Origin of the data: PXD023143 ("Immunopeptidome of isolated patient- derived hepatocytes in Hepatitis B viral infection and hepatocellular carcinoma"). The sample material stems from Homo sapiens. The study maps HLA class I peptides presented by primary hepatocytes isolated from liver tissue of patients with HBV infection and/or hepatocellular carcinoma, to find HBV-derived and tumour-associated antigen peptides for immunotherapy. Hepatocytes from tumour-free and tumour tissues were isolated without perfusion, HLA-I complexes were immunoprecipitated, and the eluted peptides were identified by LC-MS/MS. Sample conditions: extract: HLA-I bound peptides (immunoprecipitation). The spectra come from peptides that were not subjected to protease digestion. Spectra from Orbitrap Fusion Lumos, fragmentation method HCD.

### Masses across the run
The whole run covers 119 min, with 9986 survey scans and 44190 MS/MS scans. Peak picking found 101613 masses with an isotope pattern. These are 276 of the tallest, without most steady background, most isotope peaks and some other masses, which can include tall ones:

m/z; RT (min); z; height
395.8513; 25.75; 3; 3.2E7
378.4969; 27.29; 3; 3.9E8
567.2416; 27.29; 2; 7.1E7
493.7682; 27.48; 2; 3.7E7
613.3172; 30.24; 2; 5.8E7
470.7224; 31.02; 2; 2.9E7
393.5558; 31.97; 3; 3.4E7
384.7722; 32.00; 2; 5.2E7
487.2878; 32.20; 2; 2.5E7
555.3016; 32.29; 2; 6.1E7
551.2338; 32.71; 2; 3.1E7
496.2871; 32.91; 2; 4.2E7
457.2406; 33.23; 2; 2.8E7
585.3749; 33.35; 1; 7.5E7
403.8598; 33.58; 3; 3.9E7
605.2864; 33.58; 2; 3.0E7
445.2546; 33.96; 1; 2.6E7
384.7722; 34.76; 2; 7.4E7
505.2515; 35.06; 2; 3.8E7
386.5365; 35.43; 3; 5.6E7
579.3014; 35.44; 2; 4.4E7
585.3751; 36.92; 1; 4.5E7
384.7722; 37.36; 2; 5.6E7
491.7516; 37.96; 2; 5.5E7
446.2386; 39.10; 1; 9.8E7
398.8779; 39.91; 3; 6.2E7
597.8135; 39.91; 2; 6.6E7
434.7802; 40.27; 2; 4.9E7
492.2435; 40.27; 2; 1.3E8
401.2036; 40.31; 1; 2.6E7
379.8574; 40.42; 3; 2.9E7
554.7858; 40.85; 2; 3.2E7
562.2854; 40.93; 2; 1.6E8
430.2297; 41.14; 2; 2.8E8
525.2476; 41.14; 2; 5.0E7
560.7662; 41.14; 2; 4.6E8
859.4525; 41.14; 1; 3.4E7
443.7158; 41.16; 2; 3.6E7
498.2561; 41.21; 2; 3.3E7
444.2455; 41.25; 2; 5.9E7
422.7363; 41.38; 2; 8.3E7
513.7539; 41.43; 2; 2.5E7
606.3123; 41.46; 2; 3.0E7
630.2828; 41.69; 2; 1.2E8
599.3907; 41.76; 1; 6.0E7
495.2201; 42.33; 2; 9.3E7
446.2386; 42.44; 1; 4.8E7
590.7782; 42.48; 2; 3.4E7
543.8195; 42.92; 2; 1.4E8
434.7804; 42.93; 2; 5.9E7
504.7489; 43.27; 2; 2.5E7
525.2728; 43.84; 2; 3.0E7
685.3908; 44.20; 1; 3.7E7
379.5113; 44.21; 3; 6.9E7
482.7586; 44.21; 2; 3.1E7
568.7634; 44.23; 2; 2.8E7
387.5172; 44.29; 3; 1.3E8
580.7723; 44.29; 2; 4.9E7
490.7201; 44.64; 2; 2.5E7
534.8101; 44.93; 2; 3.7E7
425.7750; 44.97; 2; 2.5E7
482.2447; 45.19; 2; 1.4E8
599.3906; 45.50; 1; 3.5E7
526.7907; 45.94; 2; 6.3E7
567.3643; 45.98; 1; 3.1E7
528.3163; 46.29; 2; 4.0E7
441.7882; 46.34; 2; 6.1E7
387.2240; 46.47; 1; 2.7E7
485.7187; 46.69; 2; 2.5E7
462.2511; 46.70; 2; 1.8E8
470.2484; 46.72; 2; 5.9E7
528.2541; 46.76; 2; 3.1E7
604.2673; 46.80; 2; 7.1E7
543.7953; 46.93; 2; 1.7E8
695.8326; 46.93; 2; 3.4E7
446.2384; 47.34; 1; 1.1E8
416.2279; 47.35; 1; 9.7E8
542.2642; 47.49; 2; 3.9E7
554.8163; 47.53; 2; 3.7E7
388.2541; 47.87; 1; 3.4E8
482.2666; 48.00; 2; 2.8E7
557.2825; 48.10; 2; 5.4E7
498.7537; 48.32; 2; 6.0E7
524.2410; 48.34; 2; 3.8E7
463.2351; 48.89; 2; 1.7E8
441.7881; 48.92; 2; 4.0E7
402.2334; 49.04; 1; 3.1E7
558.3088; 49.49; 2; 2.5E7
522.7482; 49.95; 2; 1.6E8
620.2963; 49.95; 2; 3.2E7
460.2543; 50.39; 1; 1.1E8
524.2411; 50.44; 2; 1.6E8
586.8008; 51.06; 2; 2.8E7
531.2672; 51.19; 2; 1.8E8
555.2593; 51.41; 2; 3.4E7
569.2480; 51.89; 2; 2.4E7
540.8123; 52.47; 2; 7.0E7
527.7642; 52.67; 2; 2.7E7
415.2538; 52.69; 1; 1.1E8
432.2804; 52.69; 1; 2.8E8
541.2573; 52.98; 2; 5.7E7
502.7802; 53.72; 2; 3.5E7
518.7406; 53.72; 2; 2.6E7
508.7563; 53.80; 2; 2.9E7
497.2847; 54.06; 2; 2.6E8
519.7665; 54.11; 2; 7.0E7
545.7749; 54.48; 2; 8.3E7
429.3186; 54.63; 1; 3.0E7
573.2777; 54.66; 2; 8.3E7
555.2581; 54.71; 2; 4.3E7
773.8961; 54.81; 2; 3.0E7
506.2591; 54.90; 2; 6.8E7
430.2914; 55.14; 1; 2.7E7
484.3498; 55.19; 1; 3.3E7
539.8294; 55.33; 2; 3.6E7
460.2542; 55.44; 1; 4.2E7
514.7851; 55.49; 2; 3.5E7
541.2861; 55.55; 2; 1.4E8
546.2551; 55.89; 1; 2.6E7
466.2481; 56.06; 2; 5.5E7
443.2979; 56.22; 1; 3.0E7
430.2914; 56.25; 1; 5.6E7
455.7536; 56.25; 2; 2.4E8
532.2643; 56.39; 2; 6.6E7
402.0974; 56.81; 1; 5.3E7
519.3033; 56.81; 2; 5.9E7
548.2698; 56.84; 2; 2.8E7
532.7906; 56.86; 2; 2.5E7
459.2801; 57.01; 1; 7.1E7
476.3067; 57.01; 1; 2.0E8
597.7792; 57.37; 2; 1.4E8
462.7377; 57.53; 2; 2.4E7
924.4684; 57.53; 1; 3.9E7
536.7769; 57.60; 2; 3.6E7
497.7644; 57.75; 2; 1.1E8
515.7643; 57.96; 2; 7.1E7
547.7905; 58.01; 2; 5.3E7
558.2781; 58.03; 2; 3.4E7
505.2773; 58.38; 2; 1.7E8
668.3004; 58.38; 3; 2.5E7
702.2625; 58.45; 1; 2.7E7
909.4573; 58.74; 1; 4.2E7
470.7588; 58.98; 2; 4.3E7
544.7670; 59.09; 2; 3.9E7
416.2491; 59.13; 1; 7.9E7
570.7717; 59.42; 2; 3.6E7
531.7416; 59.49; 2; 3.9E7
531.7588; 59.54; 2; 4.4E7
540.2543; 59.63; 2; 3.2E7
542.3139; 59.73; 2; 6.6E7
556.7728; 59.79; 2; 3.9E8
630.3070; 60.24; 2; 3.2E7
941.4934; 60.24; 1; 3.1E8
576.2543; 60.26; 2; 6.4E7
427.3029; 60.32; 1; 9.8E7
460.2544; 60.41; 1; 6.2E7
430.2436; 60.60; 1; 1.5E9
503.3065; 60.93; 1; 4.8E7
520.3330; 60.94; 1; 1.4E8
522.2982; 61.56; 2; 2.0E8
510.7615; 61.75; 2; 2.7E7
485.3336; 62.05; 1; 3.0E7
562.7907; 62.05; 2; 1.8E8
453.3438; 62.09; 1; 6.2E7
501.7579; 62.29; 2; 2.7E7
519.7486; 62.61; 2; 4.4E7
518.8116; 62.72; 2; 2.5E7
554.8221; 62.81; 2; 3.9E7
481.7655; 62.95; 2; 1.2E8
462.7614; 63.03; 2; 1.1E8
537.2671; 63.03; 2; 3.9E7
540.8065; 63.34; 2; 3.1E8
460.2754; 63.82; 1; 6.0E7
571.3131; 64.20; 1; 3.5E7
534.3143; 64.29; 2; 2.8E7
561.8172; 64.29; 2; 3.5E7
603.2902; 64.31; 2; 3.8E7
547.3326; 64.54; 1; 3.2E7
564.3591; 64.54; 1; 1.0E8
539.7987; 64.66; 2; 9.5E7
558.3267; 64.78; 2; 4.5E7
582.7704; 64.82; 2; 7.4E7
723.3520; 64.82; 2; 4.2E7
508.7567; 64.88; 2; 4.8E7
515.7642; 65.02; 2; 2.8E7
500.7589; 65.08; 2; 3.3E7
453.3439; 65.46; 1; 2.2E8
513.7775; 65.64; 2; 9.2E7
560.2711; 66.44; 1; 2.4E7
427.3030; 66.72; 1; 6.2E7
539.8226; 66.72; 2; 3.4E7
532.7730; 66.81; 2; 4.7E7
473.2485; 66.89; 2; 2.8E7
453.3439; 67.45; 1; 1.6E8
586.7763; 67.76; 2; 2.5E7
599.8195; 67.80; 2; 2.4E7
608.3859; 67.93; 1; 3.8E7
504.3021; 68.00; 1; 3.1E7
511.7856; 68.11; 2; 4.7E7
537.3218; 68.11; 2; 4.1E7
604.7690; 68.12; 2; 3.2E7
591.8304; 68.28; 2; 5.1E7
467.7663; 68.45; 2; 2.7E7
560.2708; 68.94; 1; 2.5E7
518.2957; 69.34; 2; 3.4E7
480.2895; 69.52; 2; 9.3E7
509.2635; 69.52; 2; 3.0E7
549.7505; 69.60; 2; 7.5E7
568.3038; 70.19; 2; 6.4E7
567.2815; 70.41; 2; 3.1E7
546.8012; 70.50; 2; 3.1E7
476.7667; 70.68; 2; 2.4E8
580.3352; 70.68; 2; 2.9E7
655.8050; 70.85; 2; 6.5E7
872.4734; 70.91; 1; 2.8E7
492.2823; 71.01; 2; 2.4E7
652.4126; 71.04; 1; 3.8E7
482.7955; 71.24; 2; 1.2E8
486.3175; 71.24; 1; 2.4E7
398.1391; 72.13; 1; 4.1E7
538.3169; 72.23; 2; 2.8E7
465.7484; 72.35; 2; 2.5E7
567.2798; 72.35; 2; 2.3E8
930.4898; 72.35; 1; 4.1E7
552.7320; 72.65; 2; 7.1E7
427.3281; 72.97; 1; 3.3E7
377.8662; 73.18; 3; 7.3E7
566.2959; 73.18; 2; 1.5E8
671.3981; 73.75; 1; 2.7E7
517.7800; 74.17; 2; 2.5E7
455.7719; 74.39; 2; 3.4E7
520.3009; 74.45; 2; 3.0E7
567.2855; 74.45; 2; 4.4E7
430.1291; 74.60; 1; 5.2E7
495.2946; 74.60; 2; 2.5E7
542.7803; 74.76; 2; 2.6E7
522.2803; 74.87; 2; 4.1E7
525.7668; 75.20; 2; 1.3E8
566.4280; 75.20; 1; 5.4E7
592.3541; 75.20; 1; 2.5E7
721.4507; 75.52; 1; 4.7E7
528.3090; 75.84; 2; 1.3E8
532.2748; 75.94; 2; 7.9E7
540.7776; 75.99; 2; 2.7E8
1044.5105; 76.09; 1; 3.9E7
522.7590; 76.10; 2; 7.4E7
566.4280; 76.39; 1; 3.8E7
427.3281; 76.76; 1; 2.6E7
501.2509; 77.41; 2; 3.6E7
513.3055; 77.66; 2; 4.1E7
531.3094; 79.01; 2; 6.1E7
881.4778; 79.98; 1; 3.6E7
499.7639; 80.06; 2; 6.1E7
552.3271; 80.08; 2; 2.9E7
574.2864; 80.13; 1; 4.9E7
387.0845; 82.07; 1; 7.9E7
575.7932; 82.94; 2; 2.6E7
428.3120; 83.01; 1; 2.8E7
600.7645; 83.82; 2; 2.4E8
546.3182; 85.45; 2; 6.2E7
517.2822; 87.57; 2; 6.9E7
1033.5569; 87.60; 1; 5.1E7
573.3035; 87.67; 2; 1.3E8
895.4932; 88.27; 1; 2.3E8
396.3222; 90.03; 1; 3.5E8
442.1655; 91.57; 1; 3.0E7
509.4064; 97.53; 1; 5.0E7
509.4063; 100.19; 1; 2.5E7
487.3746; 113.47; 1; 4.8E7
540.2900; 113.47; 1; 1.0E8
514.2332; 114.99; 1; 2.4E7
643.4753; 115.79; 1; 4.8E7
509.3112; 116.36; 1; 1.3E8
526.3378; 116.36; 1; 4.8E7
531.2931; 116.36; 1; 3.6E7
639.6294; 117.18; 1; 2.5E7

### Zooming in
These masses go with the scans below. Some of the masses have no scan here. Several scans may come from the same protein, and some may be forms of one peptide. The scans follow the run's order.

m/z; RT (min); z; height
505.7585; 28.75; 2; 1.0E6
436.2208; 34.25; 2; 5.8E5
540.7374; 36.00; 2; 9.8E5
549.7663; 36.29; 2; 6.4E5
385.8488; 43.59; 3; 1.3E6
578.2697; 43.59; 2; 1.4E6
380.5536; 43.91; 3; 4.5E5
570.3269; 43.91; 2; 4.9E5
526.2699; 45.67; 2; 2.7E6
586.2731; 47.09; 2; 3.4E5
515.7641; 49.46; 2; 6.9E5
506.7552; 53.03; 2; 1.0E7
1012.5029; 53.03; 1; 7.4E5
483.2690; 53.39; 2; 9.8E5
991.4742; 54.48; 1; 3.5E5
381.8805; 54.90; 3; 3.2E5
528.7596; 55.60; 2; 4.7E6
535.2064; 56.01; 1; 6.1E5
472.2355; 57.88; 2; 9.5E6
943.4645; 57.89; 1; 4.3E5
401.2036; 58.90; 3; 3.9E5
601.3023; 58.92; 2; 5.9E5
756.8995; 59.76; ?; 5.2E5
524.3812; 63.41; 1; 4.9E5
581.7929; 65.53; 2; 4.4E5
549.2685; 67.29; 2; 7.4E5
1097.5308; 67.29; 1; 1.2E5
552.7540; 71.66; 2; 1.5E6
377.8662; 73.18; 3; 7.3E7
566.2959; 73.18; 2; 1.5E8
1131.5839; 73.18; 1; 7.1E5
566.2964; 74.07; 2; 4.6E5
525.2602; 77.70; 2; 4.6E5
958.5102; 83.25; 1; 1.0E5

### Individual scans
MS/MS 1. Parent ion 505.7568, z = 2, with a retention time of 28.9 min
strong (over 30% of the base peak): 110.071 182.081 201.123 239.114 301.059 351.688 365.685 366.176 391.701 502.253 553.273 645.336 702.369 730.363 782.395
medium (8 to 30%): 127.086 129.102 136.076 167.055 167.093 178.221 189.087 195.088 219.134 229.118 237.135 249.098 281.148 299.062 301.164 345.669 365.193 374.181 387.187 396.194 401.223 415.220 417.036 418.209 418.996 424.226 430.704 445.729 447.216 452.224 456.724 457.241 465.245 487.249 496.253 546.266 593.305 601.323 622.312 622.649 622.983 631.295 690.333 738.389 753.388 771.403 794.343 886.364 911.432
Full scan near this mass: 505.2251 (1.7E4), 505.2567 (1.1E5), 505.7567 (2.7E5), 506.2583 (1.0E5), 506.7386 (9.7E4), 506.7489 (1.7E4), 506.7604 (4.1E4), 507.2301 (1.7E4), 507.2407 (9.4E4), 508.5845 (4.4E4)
Assigned peaks: 110.07 (imm H), 136.08 (imm Y), 182.08 (y(1)+), 201.12 (a(2)+), 229.12 (b(2)+), 237.14 (int. HV), 281.15 (y(2)+), 365.19 (int. HVQ), 365.69 (b(6)++), 366.18 (b(3)+), 391.70 (y(6)++), 415.22 (b(7)++), 418.21 (y(3)+), 447.22 (y(7)-H2O++), 465.25 (b(4)+), 502.25 (int. HVQH), 546.27 (y(4)+), 593.31 (b(5)+), 645.34 (y(5)+), 702.37 (a(6)+), 730.36 (b(6)+), 782.40 (y(6)+), 911.43 (y(7)+)
Interpretation: VEHVQHVY, 99%
Protein: E3 ubiquitin-protein ligase MYLIP (MYLIP, Q8WY64)
Probable co-eluting peptide: THSNLHTSI [z=2] - 219.13 (y(2)+), 239.11 (b(2)+), 457.24 (y(4)+), 553.27 (b(5)+), 690.33 (b(6)+), 771.40 (y(7)+)

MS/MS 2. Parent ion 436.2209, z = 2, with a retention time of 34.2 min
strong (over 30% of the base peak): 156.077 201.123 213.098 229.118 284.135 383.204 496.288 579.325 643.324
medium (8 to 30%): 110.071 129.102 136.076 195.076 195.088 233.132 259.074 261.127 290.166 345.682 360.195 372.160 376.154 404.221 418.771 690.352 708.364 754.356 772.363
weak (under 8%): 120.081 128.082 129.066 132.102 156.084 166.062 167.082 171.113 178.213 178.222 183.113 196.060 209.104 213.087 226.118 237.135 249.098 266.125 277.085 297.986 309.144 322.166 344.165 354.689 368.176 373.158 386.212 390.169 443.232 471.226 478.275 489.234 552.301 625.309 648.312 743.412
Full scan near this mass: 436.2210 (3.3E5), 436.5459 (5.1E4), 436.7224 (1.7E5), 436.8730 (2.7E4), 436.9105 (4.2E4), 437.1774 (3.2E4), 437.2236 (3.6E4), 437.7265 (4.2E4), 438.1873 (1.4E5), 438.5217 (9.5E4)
Assigned peaks: 110.07 (imm H), 129.07 (int. AG), 156.08 (y(1)+), 171.11 (int. VA), 195.09 (y(2)-H2O+), 201.12 (a(2)+), 213.10 (y(2)+), 229.12 (b(2)+), 233.13 (int. M(ox)L-CO), 259.07 (int. EM(ox)-H2O), 261.13 (int. M(ox)L), 266.13 (y(3)-H2O+), 277.09 (int. EM(ox)), 284.14 (y(3)+), 290.17 (y(6)-CH4SO++), 322.17 (y(6)++), 360.20 (int. M(ox)LV), 372.16 (int. EM(ox)L-H2O), 376.15 (b(3)+), 383.20 (y(4)+), 390.17 (int. EM(ox)L), 404.22 (prec-CH4SO++), 471.23 (b(4)-H2O+), 489.23 (b(4)+), 496.29 (y(5)+), 579.33 (y(6)-CH4SO+), 643.32 (y(6)+), 708.36 (y(7)-CH4SO+), 754.36 (y(7)-H2O+), 772.36 (y(7)+)
Interpretation: VEM(ox)LVAGH, 99%
Protein: Myosin light polypeptide 6 (MYL6, P60660)

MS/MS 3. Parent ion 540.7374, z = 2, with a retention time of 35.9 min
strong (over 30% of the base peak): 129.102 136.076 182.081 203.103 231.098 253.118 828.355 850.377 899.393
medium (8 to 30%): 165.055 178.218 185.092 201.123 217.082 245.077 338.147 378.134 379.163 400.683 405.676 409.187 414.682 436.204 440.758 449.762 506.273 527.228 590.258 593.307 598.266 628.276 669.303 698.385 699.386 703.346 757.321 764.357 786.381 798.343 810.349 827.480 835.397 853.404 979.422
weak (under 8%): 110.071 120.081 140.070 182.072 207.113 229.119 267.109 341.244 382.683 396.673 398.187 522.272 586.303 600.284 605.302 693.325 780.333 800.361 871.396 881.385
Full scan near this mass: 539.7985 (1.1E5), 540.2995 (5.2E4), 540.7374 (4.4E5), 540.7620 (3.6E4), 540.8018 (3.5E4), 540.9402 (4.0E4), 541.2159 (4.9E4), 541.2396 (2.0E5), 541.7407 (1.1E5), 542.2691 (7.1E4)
Assigned peaks: 110.07 (imm H), 136.08 (imm Y), 182.08 (y(1)+), 203.10 (a(2)+), 231.10 (b(2)+), 253.12 (y(2)+), 267.11 (int. HE), 338.15 (int. HEA), 378.13 (b(3)+), 379.16 (b(6)++), 398.19 (int. M(ox)IH), 405.68 (b(7)-H2O++), 414.68 (b(7)++), 527.23 (int. EM(ox)IH), 590.26 (y(5)+), 600.28 (a(5)+), 628.28 (b(5)+), 693.33 (b(6)-CH4SO+), 703.35 (y(6)+), 757.32 (b(6)+), 764.36 (b(7)-CH4SO+), 786.38 (y(7)-CH4SO+), 800.36 (a(7)+), 810.35 (b(7)-H2O+), 828.36 (b(7)+), 835.40 (b(8)-CH4SO+), 850.38 (y(7)+), 871.40 (a(8)+), 881.39 (b(8)-H2O+), 899.39 (b(8)+), 979.42 (y(8)+)
Interpretation: TEM(ox)IHEAAY, 99%
Protein: Mitochondrial-processing peptidase subunit alpha (PMPCA, Q10713)

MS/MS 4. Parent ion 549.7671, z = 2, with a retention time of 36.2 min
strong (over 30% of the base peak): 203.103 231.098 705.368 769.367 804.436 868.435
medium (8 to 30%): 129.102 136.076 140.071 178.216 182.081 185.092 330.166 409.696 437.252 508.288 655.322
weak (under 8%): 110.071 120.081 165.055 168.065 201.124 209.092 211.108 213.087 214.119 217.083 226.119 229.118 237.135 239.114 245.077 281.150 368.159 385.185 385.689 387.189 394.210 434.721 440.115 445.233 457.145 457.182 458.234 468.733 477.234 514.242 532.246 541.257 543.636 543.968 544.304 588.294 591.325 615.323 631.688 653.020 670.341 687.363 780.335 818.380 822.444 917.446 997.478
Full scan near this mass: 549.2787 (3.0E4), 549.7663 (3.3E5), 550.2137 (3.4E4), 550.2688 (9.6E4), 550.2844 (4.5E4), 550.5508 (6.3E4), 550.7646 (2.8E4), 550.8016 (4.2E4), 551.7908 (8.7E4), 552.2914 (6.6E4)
Assigned peaks: 136.08 (imm Y), 182.08 (y(1)+), 201.12 (int. EV-CO), 203.10 (a(2)+), 211.11 (int. EV-H2O), 213.09 (b(2)-H2O+), 214.12 (int. VN), 229.12 (int. EV), 231.10 (b(2)+), 281.15 (y(2)+), 330.17 (b(3)+), 385.19 (y(6)++), 409.70 (b(7)++), 434.72 (y(7)++), 437.25 (y(3)+), 508.29 (y(4)+), 541.26 (prec-NH3++), 591.33 (y(5)-CH4SO+), 655.32 (y(5)+), 705.37 (y(6)-CH4SO+), 769.37 (y(6)+), 804.44 (y(7)-CH4SO+), 818.38 (b(7)+), 868.44 (y(7)+), 917.45 (b(8)+), 997.48 (y(8)+)
Interpretation: TEVNM(ox)ARVY, 99%
Protein: Prefoldin subunit 3 (VBP1, P61758)

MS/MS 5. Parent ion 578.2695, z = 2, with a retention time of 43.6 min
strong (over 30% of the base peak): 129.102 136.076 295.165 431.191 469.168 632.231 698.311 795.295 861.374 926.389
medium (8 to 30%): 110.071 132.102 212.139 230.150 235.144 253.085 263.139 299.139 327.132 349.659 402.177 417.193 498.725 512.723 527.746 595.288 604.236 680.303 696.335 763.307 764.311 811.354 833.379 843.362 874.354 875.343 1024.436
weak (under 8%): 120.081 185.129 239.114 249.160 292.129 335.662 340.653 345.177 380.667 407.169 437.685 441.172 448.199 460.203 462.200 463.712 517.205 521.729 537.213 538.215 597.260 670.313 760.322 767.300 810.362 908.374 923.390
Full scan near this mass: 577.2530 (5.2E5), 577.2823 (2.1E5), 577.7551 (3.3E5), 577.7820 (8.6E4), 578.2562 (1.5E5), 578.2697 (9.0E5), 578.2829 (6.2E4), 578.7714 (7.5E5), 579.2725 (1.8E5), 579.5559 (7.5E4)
Assigned peaks: 110.07 (imm H), 132.10 (y(1)+), 136.08 (imm Y), 212.14 (b(2)-H2O+), 230.15 (b(2)+), 239.11 (int. TH), 295.17 (y(2)+), 299.14 (int. YY-CO), 327.13 (int. YY), 340.65 (b(6)-H2O++), 345.18 (b(3)+), 349.66 (b(6)++), 402.18 (int. THY), 431.19 (b(7)++), 460.20 (b(4)+), 469.17 (int. DDTH), 512.72 (b(8)++), 517.21 (int. DTHY), 527.75 (y(8)++), 595.29 (y(4)+), 670.31 (a(6)+), 680.30 (b(6)-H2O+), 696.34 (y(5)+), 698.31 (b(6)+), 811.35 (y(6)+), 833.38 (a(7)+), 843.36 (b(7)-H2O+), 861.37 (b(7)+), 908.37 (y(7)-H2O+), 926.39 (y(7)+), 1024.44 (b(8)+)
Interpretation: TKDDTHYYI, 99%
Protein: Pleckstrin-2 (PLEK2, Q9NYT0)

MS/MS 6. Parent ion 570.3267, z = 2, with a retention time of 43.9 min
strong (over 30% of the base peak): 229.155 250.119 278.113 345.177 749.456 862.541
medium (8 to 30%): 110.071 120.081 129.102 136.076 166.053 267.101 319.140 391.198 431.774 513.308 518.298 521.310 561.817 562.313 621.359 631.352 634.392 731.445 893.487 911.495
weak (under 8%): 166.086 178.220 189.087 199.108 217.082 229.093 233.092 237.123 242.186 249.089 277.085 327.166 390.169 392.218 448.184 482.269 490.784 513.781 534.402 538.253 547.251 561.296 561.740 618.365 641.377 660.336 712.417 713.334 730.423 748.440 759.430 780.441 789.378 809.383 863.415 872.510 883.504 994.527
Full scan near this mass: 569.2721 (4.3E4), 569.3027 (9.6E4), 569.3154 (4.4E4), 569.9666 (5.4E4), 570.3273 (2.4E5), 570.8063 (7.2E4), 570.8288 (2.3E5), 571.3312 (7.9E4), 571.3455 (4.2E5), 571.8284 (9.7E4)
Assigned peaks: 136.08 (imm Y), 229.16 (y(2)+), 242.19 (int. IK), 250.12 (a(2)+), 278.11 (b(2)+), 391.20 (b(3)+), 392.22 (y(3)+), 431.77 (y(7)++), 513.31 (y(8)++), 521.31 (int. KKTY), 561.82 (prec-NH3++), 621.36 (y(5)+), 730.42 (b(6)-H2O+), 731.45 (y(6)-H2O+), 748.44 (b(6)+), 749.46 (y(6)+), 862.54 (y(7)+), 883.50 (a(7)+), 893.49 (b(7)-H2O+), 911.50 (b(7)+)
Interpretation: NYIKKTYPL, 99%
Protein: Monoacylglycerol lipase ABHD2 (ABHD2, P08910)

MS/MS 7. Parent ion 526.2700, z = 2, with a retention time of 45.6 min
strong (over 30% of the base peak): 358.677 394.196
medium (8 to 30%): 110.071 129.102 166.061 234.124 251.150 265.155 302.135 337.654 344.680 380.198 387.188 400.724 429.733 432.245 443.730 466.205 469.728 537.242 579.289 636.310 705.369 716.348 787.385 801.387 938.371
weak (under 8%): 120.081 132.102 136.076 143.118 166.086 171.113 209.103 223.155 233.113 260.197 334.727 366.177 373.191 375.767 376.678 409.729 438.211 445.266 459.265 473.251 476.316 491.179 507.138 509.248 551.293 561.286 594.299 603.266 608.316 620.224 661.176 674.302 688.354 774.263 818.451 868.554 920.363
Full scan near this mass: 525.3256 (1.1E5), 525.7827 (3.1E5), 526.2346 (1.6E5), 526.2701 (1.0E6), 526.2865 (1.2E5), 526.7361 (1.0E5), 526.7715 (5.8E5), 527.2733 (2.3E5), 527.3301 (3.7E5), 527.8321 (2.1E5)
Assigned peaks: 110.07 (imm H), 120.08 (imm F), 143.12 (int. AV-CO), 166.09 (y(1)+), 171.11 (int. AV), 209.10 (int. HA), 223.16 (a(2)+), 251.15 (b(2)+), 265.16 (y(2)+), 358.68 (b(6)++), 366.18 (b(3)+), 394.20 (b(7)++), 443.73 (b(8)++), 466.21 (int. HDNV), 469.73 (y(8)++), 473.25 (y(4)+), 551.29 (a(5)+), 579.29 (b(5)+), 688.35 (a(6)+), 716.35 (b(6)+), 787.39 (b(7)+), 801.39 (y(7)+)
Interpretation: LHDNVHAVF, 99%
Protein: Rho-related GTP-binding protein RhoD (RHOD, O00212)

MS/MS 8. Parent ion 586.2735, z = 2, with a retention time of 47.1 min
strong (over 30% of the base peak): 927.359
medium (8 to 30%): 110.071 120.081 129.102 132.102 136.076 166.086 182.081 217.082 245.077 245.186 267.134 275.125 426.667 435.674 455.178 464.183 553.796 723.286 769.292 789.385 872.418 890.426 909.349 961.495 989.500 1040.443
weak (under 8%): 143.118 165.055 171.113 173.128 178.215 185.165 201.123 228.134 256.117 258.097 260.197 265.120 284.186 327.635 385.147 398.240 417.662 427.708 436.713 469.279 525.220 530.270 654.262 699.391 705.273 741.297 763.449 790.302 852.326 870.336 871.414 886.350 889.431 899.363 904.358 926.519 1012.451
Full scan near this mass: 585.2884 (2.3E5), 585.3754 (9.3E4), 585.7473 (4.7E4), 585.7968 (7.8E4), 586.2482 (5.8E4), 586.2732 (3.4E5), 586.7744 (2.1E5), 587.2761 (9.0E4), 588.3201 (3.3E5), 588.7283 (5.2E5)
Assigned peaks: 110.07 (imm H), 132.10 (y(1)+), 136.08 (imm Y), 143.12 (int. GL-CO), 171.11 (int. GL), 217.08 (int. DT), 245.08 (int. ED), 245.19 (y(2)+), 275.13 (b(2)+), 327.64 (b(5)++), 385.15 (b(6)++), 426.67 (b(7)-H2O++), 435.67 (b(7)++), 455.18 (b(8)-H2O++), 464.18 (b(8)++), 525.22 (b(4)+), 654.26 (b(5)+), 741.30 (a(6)+), 769.29 (b(6)+), 852.33 (b(7)-H2O+), 870.34 (b(7)+), 899.36 (a(8)+), 909.35 (b(8)-H2O+), 927.36 (b(8)+), 1012.45 (a(9)+), 1040.44 (b(9)+)
Interpretation: HHSYEDTGLL, 99%
Protein: Mitochondrial-processing peptidase subunit alpha (PMPCA, Q10713)

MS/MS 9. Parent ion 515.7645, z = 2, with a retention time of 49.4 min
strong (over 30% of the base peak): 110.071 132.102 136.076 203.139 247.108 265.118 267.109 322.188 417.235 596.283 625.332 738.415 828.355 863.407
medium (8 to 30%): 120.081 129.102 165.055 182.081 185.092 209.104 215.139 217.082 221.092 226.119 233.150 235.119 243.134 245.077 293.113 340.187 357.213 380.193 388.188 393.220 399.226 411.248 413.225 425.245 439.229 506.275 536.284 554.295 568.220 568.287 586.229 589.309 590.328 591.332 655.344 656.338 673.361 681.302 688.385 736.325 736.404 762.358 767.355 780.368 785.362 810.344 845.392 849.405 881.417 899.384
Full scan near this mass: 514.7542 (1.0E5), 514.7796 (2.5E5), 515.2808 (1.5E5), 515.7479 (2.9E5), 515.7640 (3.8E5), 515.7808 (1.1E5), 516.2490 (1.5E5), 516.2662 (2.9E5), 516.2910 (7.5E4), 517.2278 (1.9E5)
Assigned peaks: 110.07 (imm H), 132.10 (y(1)+), 136.08 (imm Y), 185.09 (int. PS), 209.10 (int. AH), 215.14 (y(2)-H2O+), 233.15 (y(2)+), 235.12 (int. HP), 265.12 (a(2)+), 293.11 (b(2)+), 322.19 (int. LAH), 388.19 (b(3)-H2O+), 399.23 (y(4)-H2O+), 417.24 (y(4)+), 536.28 (y(5)-H2O+), 554.30 (y(5)+), 596.28 (b(5)-H2O+), 625.33 (y(6)+), 738.42 (y(7)+), 780.37 (b(7)-H2O+), 881.42 (b(8)-H2O+)
Interpretation: EYLAHPSTL, 99%
Protein: Peptidyl-tRNA hydrolase 2, mitochondrial (PTRH2, Q9Y3E5)

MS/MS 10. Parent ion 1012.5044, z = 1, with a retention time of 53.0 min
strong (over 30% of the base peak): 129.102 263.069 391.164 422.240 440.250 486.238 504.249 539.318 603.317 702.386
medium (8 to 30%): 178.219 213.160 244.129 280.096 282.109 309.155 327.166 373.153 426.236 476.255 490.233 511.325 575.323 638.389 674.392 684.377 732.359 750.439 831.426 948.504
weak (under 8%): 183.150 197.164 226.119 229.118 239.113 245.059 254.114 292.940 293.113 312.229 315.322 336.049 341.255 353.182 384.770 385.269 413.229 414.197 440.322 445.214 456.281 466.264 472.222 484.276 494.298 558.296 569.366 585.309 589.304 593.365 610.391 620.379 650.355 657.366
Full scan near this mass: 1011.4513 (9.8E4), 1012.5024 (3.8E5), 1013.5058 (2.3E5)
Assigned peaks: 263.07 (b(2)+), 293.11 (y(2)-H2O+), 312.23 (int. LVV), 327.17 (b(3)-CH4SO+), 341.26 (int. KLV), 391.16 (b(3)+), 440.25 (b(4)-CH4SO+), 440.32 (int. KLVV), 456.28 (int. DKLV), 476.26 (a(4)+), 486.24 (b(4)-H2O+), 504.25 (b(4)+), 539.32 (b(5)-CH4SO+), 575.32 (a(5)+), 585.31 (b(5)-H2O+), 603.32 (b(5)+), 638.39 (b(6)-CH4SO+), 674.39 (a(6)+), 684.38 (b(6)-H2O+), 702.39 (b(6)+), 750.44 (y(6)+), 831.43 (b(7)+), 948.50 (prec-CH4SO+)
Interpretation: M(ox)DKLVVEY, 99%
Protein: Monoacylglycerol lipase ABHD2 (ABHD2, P08910)

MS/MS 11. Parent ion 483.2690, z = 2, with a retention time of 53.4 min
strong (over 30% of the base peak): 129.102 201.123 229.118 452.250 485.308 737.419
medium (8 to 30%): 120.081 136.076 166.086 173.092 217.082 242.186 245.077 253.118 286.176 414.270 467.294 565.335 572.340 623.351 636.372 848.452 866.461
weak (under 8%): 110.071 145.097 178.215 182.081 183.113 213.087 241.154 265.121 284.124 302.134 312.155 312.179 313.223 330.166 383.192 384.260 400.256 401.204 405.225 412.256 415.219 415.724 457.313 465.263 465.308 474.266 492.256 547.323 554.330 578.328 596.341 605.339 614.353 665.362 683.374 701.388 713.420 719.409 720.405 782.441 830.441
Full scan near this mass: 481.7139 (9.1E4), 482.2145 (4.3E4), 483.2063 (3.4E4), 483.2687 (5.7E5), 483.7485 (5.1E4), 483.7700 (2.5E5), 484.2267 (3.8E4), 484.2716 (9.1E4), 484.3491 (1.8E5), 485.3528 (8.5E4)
Assigned peaks: 120.08 (imm F), 145.10 (int. TA-CO), 166.09 (y(1)+), 173.09 (int. TA), 201.12 (a(2)+), 229.12 (b(2)+), 242.19 (int. LK), 253.12 (y(2)+), 284.12 (int. ETA-H2O), 286.18 (int. TAL), 302.13 (int. ETA), 312.16 (b(3)-H2O+), 313.22 (int. ALK), 330.17 (b(3)+), 383.19 (b(4)-H2O+), 384.26 (int. ALKA), 400.26 (int. LKAS), 401.20 (b(4)+), 414.27 (int. TALK), 415.22 (int. ETAL), 452.25 (y(4)+), 474.27 (prec-H2O++), 547.32 (y(5)-H2O+), 565.34 (y(5)+), 636.37 (y(6)+), 713.42 (b(7)+), 719.41 (y(7)-H2O+), 737.42 (y(7)+), 782.44 (b(8)-H2O+), 848.45 (y(8)-H2O+), 866.46 (y(8)+)
Interpretation: VETALKASF, 99%
Protein: Lymphatic vessel endothelial hyaluronic acid receptor 1 (LYVE1, Q9Y5Y7)

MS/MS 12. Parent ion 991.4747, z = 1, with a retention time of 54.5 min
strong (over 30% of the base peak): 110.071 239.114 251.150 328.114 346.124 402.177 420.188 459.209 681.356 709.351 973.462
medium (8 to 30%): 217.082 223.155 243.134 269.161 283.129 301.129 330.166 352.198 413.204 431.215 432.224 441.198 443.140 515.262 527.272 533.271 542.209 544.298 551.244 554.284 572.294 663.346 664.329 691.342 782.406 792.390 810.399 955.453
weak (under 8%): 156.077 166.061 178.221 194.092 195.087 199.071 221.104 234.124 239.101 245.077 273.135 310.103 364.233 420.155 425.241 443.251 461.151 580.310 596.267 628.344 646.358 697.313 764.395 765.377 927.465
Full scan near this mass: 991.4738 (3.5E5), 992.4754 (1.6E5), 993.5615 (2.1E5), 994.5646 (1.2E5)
Assigned peaks: 110.07 (imm H), 217.08 (b(2)+), 221.10 (int. HT-H2O), 223.16 (int. LH-CO), 239.11 (int. HT), 243.13 (int. EL), 251.15 (int. LH), 283.13 (y(2)+), 330.17 (int. SEL), 346.12 (b(3)+), 352.20 (int. LHT), 364.23 (int. LLH), 402.18 (y(3)-H2O+), 420.19 (y(3)+), 431.22 (a(4)+), 441.20 (b(4)-H2O+), 443.25 (int. SELL), 459.21 (b(4)+), 515.26 (y(4)-H2O+), 533.27 (y(4)+), 544.30 (a(5)+), 554.28 (b(5)-H2O+), 572.29 (b(5)+), 628.34 (y(5)-H2O+), 646.36 (y(5)+), 681.36 (a(6)+), 691.34 (b(6)-H2O+), 709.35 (b(6)+), 782.41 (a(7)+), 792.39 (b(7)-H2O+), 810.40 (b(7)+), 973.46 (prec-H2O+)
Interpretation: ESELLHTY, 99%
Protein: Sodium-coupled neutral amino acid symporter 2 (SLC38A2, Q96QD8) (or a close relative)

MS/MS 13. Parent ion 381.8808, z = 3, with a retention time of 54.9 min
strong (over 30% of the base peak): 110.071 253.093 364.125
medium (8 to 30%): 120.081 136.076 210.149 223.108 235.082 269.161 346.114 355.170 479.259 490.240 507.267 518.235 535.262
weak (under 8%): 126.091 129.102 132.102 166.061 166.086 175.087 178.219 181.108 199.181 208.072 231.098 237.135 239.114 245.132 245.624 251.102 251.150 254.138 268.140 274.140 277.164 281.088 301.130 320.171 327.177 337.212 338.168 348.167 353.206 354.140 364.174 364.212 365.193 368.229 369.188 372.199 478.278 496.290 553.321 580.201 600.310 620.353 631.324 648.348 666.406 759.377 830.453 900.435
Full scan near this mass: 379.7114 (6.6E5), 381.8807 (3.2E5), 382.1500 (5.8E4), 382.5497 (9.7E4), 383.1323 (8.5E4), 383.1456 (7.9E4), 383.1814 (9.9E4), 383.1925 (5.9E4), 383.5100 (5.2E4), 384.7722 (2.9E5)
Assigned peaks: 110.07 (imm H), 132.10 (y(1)+), 136.08 (imm Y), 251.15 (y(2)-H2O+), 269.16 (y(2)+), 355.17 (b(3)-NH3+), 365.19 (int. QVH), 368.23 (y(3)+), 372.20 (b(3)+), 478.28 (y(4)-H2O+), 479.26 (y(4)-NH3+), 496.29 (y(4)+), 507.27 (a(4)+), 518.24 (b(4)-NH3+), 535.26 (b(4)+), 620.35 (a(5)+), 631.32 (b(5)-NH3+), 648.35 (b(5)+), 759.38 (b(6)-NH3+)
Interpretation: QRSYLQVHL, 99%
Protein: Zinc finger protein 45 (ZNF45, Q02386)

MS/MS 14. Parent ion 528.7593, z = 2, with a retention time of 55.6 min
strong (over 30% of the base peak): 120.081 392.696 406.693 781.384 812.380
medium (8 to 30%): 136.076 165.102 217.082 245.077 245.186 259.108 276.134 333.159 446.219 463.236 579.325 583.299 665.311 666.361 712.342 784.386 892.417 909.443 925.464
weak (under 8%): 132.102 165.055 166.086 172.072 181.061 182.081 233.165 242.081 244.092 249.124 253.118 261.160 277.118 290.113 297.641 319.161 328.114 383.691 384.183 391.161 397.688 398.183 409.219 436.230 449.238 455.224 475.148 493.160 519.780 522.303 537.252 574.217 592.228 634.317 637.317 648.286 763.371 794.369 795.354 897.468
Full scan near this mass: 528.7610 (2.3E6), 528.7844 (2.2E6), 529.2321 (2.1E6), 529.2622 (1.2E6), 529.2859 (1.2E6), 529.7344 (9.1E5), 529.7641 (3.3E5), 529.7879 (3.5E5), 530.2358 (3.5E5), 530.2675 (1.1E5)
Assigned peaks: 120.08 (imm F), 166.09 (y(1)+), 259.11 (b(2)-NH3+), 276.13 (b(2)+), 391.16 (b(3)+), 409.22 (y(3)+), 446.22 (b(8)++), 455.22 (y(8)++), 522.30 (y(4)+), 579.33 (y(5)+), 666.36 (y(6)+), 763.37 (y(7)-H2O+), 781.38 (y(7)+), 892.42 (y(8)-NH3+), 909.44 (y(8)+)
Interpretation: FQDSGLSRF, 99%
Protein: Monoacylglycerol lipase ABHD2 (ABHD2, P08910)

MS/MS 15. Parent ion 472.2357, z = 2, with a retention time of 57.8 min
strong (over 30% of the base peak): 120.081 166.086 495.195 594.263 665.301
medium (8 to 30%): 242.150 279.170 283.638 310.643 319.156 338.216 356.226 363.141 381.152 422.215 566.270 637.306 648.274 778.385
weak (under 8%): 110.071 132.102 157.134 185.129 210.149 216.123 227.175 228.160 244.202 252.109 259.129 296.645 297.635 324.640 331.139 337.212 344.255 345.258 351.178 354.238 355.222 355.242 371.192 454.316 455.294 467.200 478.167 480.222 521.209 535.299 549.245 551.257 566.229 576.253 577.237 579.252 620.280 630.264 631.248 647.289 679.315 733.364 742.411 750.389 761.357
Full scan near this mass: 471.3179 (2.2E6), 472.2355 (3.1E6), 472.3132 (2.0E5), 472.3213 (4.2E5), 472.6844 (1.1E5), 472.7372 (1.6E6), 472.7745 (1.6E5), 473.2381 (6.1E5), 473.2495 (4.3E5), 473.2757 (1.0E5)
Assigned peaks: 110.07 (imm H), 120.08 (imm F), 157.13 (int. AL-CO), 166.09 (y(1)+), 185.13 (int. AL), 252.11 (int. HN), 279.17 (y(2)+), 297.64 (b(5)++), 324.64 (b(6)-NH3++), 351.18 (int. HNV), 363.14 (b(3)-H2O+), 381.15 (b(3)+), 422.22 (int. HNVA), 467.20 (a(4)+), 478.17 (b(4)-NH3+), 480.22 (int. EHNV), 495.20 (b(4)+), 566.27 (a(5)+), 576.25 (b(5)-H2O+), 577.24 (b(5)-NH3+), 594.26 (b(5)+), 637.31 (a(6)+), 647.29 (b(6)-H2O+), 648.27 (b(6)-NH3+), 665.30 (b(6)+), 750.39 (a(7)+), 761.36 (b(7)-NH3+), 778.39 (b(7)+)
Interpretation: NEHNVALF, 99%
Protein: Importin-5 (IPO5, O00410)

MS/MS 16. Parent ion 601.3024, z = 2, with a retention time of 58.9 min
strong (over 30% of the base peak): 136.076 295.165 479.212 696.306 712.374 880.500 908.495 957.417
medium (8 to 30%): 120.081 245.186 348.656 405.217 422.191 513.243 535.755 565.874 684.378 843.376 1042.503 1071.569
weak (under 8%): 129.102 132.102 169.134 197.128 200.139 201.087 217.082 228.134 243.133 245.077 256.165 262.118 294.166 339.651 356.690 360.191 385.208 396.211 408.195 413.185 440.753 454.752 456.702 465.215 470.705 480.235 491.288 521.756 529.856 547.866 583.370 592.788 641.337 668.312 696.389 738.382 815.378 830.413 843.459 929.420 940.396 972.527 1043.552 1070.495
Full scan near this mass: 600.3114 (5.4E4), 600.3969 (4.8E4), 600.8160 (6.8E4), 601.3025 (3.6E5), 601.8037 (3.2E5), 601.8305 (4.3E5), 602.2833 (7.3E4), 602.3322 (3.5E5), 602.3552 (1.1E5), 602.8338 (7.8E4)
Assigned peaks: 120.08 (imm F), 132.10 (y(1)+), 245.19 (y(2)+), 294.17 (b(2)+), 339.65 (b(6)-H2O++), 348.66 (b(6)++), 413.19 (b(7)-H2O++), 422.19 (b(7)++), 479.21 (b(8)++), 480.24 (b(4)+), 535.76 (b(9)++), 592.79 (prec-NH3++), 668.31 (a(6)+), 696.31 (b(6)+), 815.38 (a(7)+), 843.38 (b(7)+), 929.42 (a(8)+), 940.40 (b(8)-NH3+), 957.42 (b(8)+), 1042.50 (a(9)+), 1070.50 (b(9)+)
Interpretation: RHGESEFNLL, 99%
Protein: 6-phosphofructo-2-kinase/fructose-2,6-bisphosphatase 2 (PFKFB2, O60825)

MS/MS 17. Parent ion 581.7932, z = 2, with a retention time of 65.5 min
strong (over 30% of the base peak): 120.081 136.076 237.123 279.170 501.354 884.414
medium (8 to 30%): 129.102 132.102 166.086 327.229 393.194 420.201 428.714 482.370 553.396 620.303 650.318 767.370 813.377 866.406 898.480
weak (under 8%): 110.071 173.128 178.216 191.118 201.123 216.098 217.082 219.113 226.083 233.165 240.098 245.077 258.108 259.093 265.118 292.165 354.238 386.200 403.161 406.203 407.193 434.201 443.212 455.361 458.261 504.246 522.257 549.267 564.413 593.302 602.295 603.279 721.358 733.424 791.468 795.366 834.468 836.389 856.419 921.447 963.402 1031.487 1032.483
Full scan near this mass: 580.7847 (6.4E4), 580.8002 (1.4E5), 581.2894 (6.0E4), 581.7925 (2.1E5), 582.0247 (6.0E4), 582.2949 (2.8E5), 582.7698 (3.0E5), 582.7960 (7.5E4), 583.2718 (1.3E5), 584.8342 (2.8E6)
Assigned peaks: 120.08 (imm F), 132.10 (y(1)+), 136.08 (imm Y), 191.12 (int. AF-CO), 219.11 (int. AF), 237.12 (a(2)+), 240.10 (int. EQ-H2O), 258.11 (int. EQ), 265.12 (b(2)+), 279.17 (y(2)+), 292.17 (int. YK), 407.19 (b(6)++), 434.20 (b(7)-NH3++), 504.25 (b(4)-H2O+), 522.26 (b(4)+), 549.27 (int. YKEQ), 650.32 (b(5)+), 795.37 (b(6)-H2O+), 813.38 (b(6)+), 856.42 (a(7)+), 866.41 (b(7)-H2O+), 884.41 (b(7)+), 1031.49 (b(8)+), 1032.48 (b(8)+ isotope)
Interpretation: TYKEQYAFL, 99%
Protein: Deoxyribonuclease gamma (DNASE1L3, Q13609)

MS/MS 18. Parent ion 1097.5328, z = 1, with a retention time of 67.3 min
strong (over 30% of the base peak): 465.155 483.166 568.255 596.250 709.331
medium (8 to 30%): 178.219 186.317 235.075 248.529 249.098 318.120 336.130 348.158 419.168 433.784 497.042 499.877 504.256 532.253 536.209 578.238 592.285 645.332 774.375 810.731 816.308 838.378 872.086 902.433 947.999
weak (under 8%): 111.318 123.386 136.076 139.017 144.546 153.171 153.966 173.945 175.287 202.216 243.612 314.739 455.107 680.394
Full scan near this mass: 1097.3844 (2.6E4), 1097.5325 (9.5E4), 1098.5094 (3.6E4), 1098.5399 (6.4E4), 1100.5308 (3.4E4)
Assigned peaks: 235.08 (int. SM(ox)), 249.10 (b(2)+), 336.13 (b(3)+), 348.16 (int. SM(ox)I), 419.17 (b(4)-CH4SO+), 465.16 (b(4)-H2O+), 483.17 (b(4)+), 532.25 (b(5)-CH4SO+), 568.26 (a(5)+), 578.24 (b(5)-H2O+), 596.25 (b(5)+), 645.33 (b(6)-CH4SO+), 709.33 (b(6)+), 774.38 (b(7)-CH4SO+), 838.38 (b(7)+), 902.43 (b(8)-CH4SO+)
Interpretation: (pyro)-QHSM(ox)ILEQI, 99%
Protein: Probable E3 ubiquitin-protein ligase HERC3 (HERC3, Q15034)

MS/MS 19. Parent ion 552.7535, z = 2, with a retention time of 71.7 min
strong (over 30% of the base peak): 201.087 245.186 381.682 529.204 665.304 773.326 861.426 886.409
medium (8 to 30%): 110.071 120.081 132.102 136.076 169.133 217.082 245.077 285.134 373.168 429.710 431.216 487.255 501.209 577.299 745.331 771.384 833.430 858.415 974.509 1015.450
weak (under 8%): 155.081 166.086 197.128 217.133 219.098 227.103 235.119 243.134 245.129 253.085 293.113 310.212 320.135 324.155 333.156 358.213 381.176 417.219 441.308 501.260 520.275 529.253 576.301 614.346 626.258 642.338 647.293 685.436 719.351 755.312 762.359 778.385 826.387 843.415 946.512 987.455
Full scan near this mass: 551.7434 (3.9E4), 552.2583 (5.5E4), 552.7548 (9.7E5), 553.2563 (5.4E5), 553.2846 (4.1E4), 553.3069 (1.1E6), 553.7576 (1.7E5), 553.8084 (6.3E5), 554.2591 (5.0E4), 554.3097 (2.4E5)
Assigned peaks: 110.07 (imm H), 120.08 (imm F), 201.09 (y(2)-H2O+), 217.08 (a(2)+), 219.10 (y(2)+), 245.08 (b(2)+), 358.21 (int. PFI), 487.26 (int. PFIE), 501.21 (a(4)+), 529.20 (b(4)+), 529.25 (int. FHPF), 576.30 (y(5)+), 626.26 (b(5)+), 745.33 (a(6)+), 755.31 (b(6)-H2O+), 773.33 (b(6)+), 858.42 (a(7)+), 886.41 (b(7)+), 987.46 (a(8)+), 1015.45 (b(8)+)
Interpretation: DEFHPFIEA, 95%
Protein: Nuclear factor 1 C-type (NFIC, P08651) (or a close relative)
Probable co-eluting peptide: FHGPPEPVLL [z=2] - 132.10 (y(1)+), 245.19 (y(2)+), 285.13 (b(2)+), 441.31 (y(4)+), 665.30 (b(6)+), 762.36 (b(7)+), 861.43 (b(8)+), 974.51 (b(9)+)

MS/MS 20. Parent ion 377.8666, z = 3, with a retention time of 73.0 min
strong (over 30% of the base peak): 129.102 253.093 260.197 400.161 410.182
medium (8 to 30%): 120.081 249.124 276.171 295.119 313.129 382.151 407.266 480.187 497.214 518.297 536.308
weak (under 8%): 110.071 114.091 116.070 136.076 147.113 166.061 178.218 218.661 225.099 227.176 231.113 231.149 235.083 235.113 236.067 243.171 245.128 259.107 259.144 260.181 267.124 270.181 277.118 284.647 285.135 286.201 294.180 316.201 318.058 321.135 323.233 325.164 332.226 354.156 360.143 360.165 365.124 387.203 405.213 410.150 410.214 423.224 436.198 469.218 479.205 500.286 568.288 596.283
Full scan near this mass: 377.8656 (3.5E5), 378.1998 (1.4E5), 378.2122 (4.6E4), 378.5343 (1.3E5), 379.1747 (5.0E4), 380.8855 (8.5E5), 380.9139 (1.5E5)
Assigned peaks: 110.07 (imm H), 114.09 (y(1)-H2O+), 120.08 (imm F), 225.10 (a(2)+), 235.08 (b(2)-H2O+), 243.17 (y(2)-NH3+), 245.13 (int. FP), 249.12 (int. EF-CO), 253.09 (b(2)+), 259.11 (int. EF-H2O), 260.20 (y(2)+), 276.17 (int. FK), 277.12 (int. EF), 285.14 (int. HF), 382.15 (b(3)-H2O+), 387.20 (int. EFK-H2O), 400.16 (b(3)+), 405.21 (int. EFK), 407.27 (y(3)+), 469.22 (a(4)+), 479.21 (b(4)-H2O+), 497.21 (b(4)+), 518.30 (y(4)-H2O+), 536.31 (y(4)+), 568.29 (a(5)+), 596.28 (b(5)+)
Interpretation: DHFPVEFKL, 99%
Protein: Deoxyribonuclease gamma (DNASE1L3, Q13609)

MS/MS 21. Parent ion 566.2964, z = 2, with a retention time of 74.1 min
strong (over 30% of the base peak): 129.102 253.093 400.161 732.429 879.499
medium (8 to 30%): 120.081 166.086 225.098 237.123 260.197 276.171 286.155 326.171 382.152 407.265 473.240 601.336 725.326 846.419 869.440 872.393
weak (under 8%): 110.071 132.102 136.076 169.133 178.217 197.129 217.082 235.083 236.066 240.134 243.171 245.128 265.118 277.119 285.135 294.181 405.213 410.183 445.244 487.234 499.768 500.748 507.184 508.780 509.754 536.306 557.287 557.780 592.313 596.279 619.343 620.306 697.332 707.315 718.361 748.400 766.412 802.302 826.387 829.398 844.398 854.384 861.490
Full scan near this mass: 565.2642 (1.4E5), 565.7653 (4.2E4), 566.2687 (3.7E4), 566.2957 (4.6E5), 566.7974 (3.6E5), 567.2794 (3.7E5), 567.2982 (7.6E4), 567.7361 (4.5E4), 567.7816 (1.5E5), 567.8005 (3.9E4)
Same neutral mass as scan 20, at another charge. Recurring here: scan 20's b(2)+, b(3)+, b(5)+, y(2)+, y(3)+ and y(4)+.
Assigned peaks: 110.07 (imm H), 120.08 (imm F), 132.10 (y(1)+), 169.13 (int. PV-CO), 197.13 (int. PV), 225.10 (a(2)+), 235.08 (b(2)-H2O+), 243.17 (y(2)-NH3+), 245.13 (int. FP), 253.09 (b(2)+), 260.20 (y(2)+), 276.17 (int. FK), 277.12 (int. EF), 285.14 (int. HF), 326.17 (int. PVE), 382.15 (b(3)-H2O+), 400.16 (b(3)+), 405.21 (int. EFK), 407.27 (y(3)+), 473.24 (int. FPVE), 500.75 (b(8)++), 508.78 (y(8)++), 536.31 (y(4)+), 557.29 (prec-H2O++), 557.78 (prec-NH3++), 596.28 (b(5)+), 601.34 (int. PVEFK), 697.33 (a(6)+), 707.32 (b(6)-H2O+), 725.33 (b(6)+), 732.43 (y(6)+), 844.40 (a(7)+), 854.38 (b(7)-H2O+), 861.49 (y(7)-H2O+), 872.39 (b(7)+), 879.50 (y(7)+)
Interpretation: DHFPVEFKL, 99%
Protein: Deoxyribonuclease gamma (DNASE1L3, Q13609)

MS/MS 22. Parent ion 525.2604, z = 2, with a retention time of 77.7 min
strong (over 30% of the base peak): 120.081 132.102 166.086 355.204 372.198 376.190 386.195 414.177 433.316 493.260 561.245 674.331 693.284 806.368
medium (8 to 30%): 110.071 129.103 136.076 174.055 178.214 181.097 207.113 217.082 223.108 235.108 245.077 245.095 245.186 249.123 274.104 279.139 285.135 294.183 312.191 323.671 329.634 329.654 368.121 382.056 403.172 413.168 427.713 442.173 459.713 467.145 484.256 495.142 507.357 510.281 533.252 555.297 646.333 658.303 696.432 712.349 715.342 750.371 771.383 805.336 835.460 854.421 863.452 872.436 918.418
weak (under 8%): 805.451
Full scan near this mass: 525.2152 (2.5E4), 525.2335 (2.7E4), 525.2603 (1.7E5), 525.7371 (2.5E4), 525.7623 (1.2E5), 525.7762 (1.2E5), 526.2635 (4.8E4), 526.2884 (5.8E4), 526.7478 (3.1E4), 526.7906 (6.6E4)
Assigned peaks: 110.07 (imm H), 120.08 (imm F), 132.10 (y(1)+), 249.12 (a(2)+), 279.14 (y(2)+), 312.19 (y(3)-CH4SO+), 376.19 (y(3)+), 386.20 (b(6)++), 414.18 (b(3)+), 459.71 (b(7)++), 493.26 (prec-CH4SO++), 533.25 (a(4)+), 561.25 (b(4)+), 646.33 (a(5)+), 674.33 (b(5)+), 771.38 (b(6)+), 854.42 (b(7)-CH4SO+), 918.42 (b(7)+)
Interpretation: FEHFLPM(ox)L, 99%
Protein: Myosin light polypeptide 6 (MYL6, P60660)

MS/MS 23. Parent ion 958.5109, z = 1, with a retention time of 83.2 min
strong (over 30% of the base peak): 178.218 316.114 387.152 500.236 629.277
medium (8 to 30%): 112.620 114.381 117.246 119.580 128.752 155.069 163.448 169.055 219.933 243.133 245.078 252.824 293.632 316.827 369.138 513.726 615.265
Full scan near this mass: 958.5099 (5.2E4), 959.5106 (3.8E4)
Assigned peaks: 243.13 (int. LE), 245.08 (b(2)+), 316.11 (b(3)+), 369.14 (b(4)-H2O+), 387.15 (b(4)+), 500.24 (b(5)+), 629.28 (b(6)+)
Interpretation: DEAALEVVL, 99%
Protein: DNA replication licensing factor MCM2 (MCM2, P49736)

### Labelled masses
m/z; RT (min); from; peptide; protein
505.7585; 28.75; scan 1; VEHVQHVY; MYLIP
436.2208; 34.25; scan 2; VEM(ox)LVAGH; MYL6
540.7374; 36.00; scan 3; TEM(ox)IHEAAY; PMPCA
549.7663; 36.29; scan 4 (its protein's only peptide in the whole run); TEVNM(ox)ARVY; VBP1 (rests on one peptide)
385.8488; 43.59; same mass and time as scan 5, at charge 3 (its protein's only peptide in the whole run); TKDDTHYYI; PLEK2 (rests on one peptide)
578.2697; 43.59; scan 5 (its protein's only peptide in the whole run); TKDDTHYYI; PLEK2 (rests on one peptide)
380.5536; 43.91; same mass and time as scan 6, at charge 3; NYIKKTYPL; ABHD2
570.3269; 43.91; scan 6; NYIKKTYPL; ABHD2
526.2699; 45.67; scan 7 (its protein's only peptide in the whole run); LHDNVHAVF; RHOD (rests on one peptide)
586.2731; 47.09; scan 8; HHSYEDTGLL; PMPCA
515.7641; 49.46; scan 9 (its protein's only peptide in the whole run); EYLAHPSTL; PTRH2 (rests on one peptide)
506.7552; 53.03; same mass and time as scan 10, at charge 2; M(ox)DKLVVEY; ABHD2
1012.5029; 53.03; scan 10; M(ox)DKLVVEY; ABHD2
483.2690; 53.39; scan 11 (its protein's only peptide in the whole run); VETALKASF; LYVE1 (rests on one peptide)
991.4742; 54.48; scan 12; ESELLHTY; SLC38A2 (or a close relative)
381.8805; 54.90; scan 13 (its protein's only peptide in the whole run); QRSYLQVHL; ZNF45 (rests on one peptide)
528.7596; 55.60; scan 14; FQDSGLSRF; ABHD2
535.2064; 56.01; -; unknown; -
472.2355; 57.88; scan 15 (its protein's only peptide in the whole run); NEHNVALF; IPO5 (rests on one peptide)
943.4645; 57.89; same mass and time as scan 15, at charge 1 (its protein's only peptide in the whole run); NEHNVALF; IPO5 (rests on one peptide)
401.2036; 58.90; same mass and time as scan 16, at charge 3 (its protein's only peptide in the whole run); RHGESEFNLL; PFKFB2 (rests on one peptide)
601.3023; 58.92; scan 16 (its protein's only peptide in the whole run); RHGESEFNLL; PFKFB2 (rests on one peptide)
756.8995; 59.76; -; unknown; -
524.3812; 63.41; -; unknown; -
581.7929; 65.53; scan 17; TYKEQYAFL; DNASE1L3
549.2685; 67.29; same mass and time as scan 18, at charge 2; (pyro)-QHSM(ox)ILEQI; HERC3
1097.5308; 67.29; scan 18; (pyro)-QHSM(ox)ILEQI; HERC3
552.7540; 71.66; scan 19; DEFHPFIEA; NFIC (or a close relative)
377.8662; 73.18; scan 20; DHFPVEFKL; DNASE1L3
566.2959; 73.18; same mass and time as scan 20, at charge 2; DHFPVEFKL; DNASE1L3
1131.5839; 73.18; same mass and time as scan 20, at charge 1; DHFPVEFKL; DNASE1L3
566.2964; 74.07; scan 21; DHFPVEFKL; DNASE1L3
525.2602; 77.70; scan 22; FEHFLPM(ox)L; MYL6
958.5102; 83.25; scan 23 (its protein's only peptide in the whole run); DEAALEVVL; MCM2 (rests on one peptide)

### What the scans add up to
- Scans 2 and 22: 2 peptides of Myosin light polypeptide 6 (MYL6, P60660). These scans cover residues 67-74 and 125-132 of its 151 residues.
- Scans 3 and 8: 2 peptides of Mitochondrial-processing peptidase subunit alpha (PMPCA, Q10713). These scans cover residues 206-214 and 381-390 of its 525 residues.
- Scans 6, 10 and 14: 3 peptides of Monoacylglycerol lipase ABHD2 (ABHD2, P08910). These scans cover residues 46-54, 190-198 and 393-400 of its 425 residues.
- Scans 17, 20 and 21: 2 peptides of Deoxyribonuclease gamma (DNASE1L3, Q13609). These scans cover residues 97-105 and 273-281 of its 305 residues.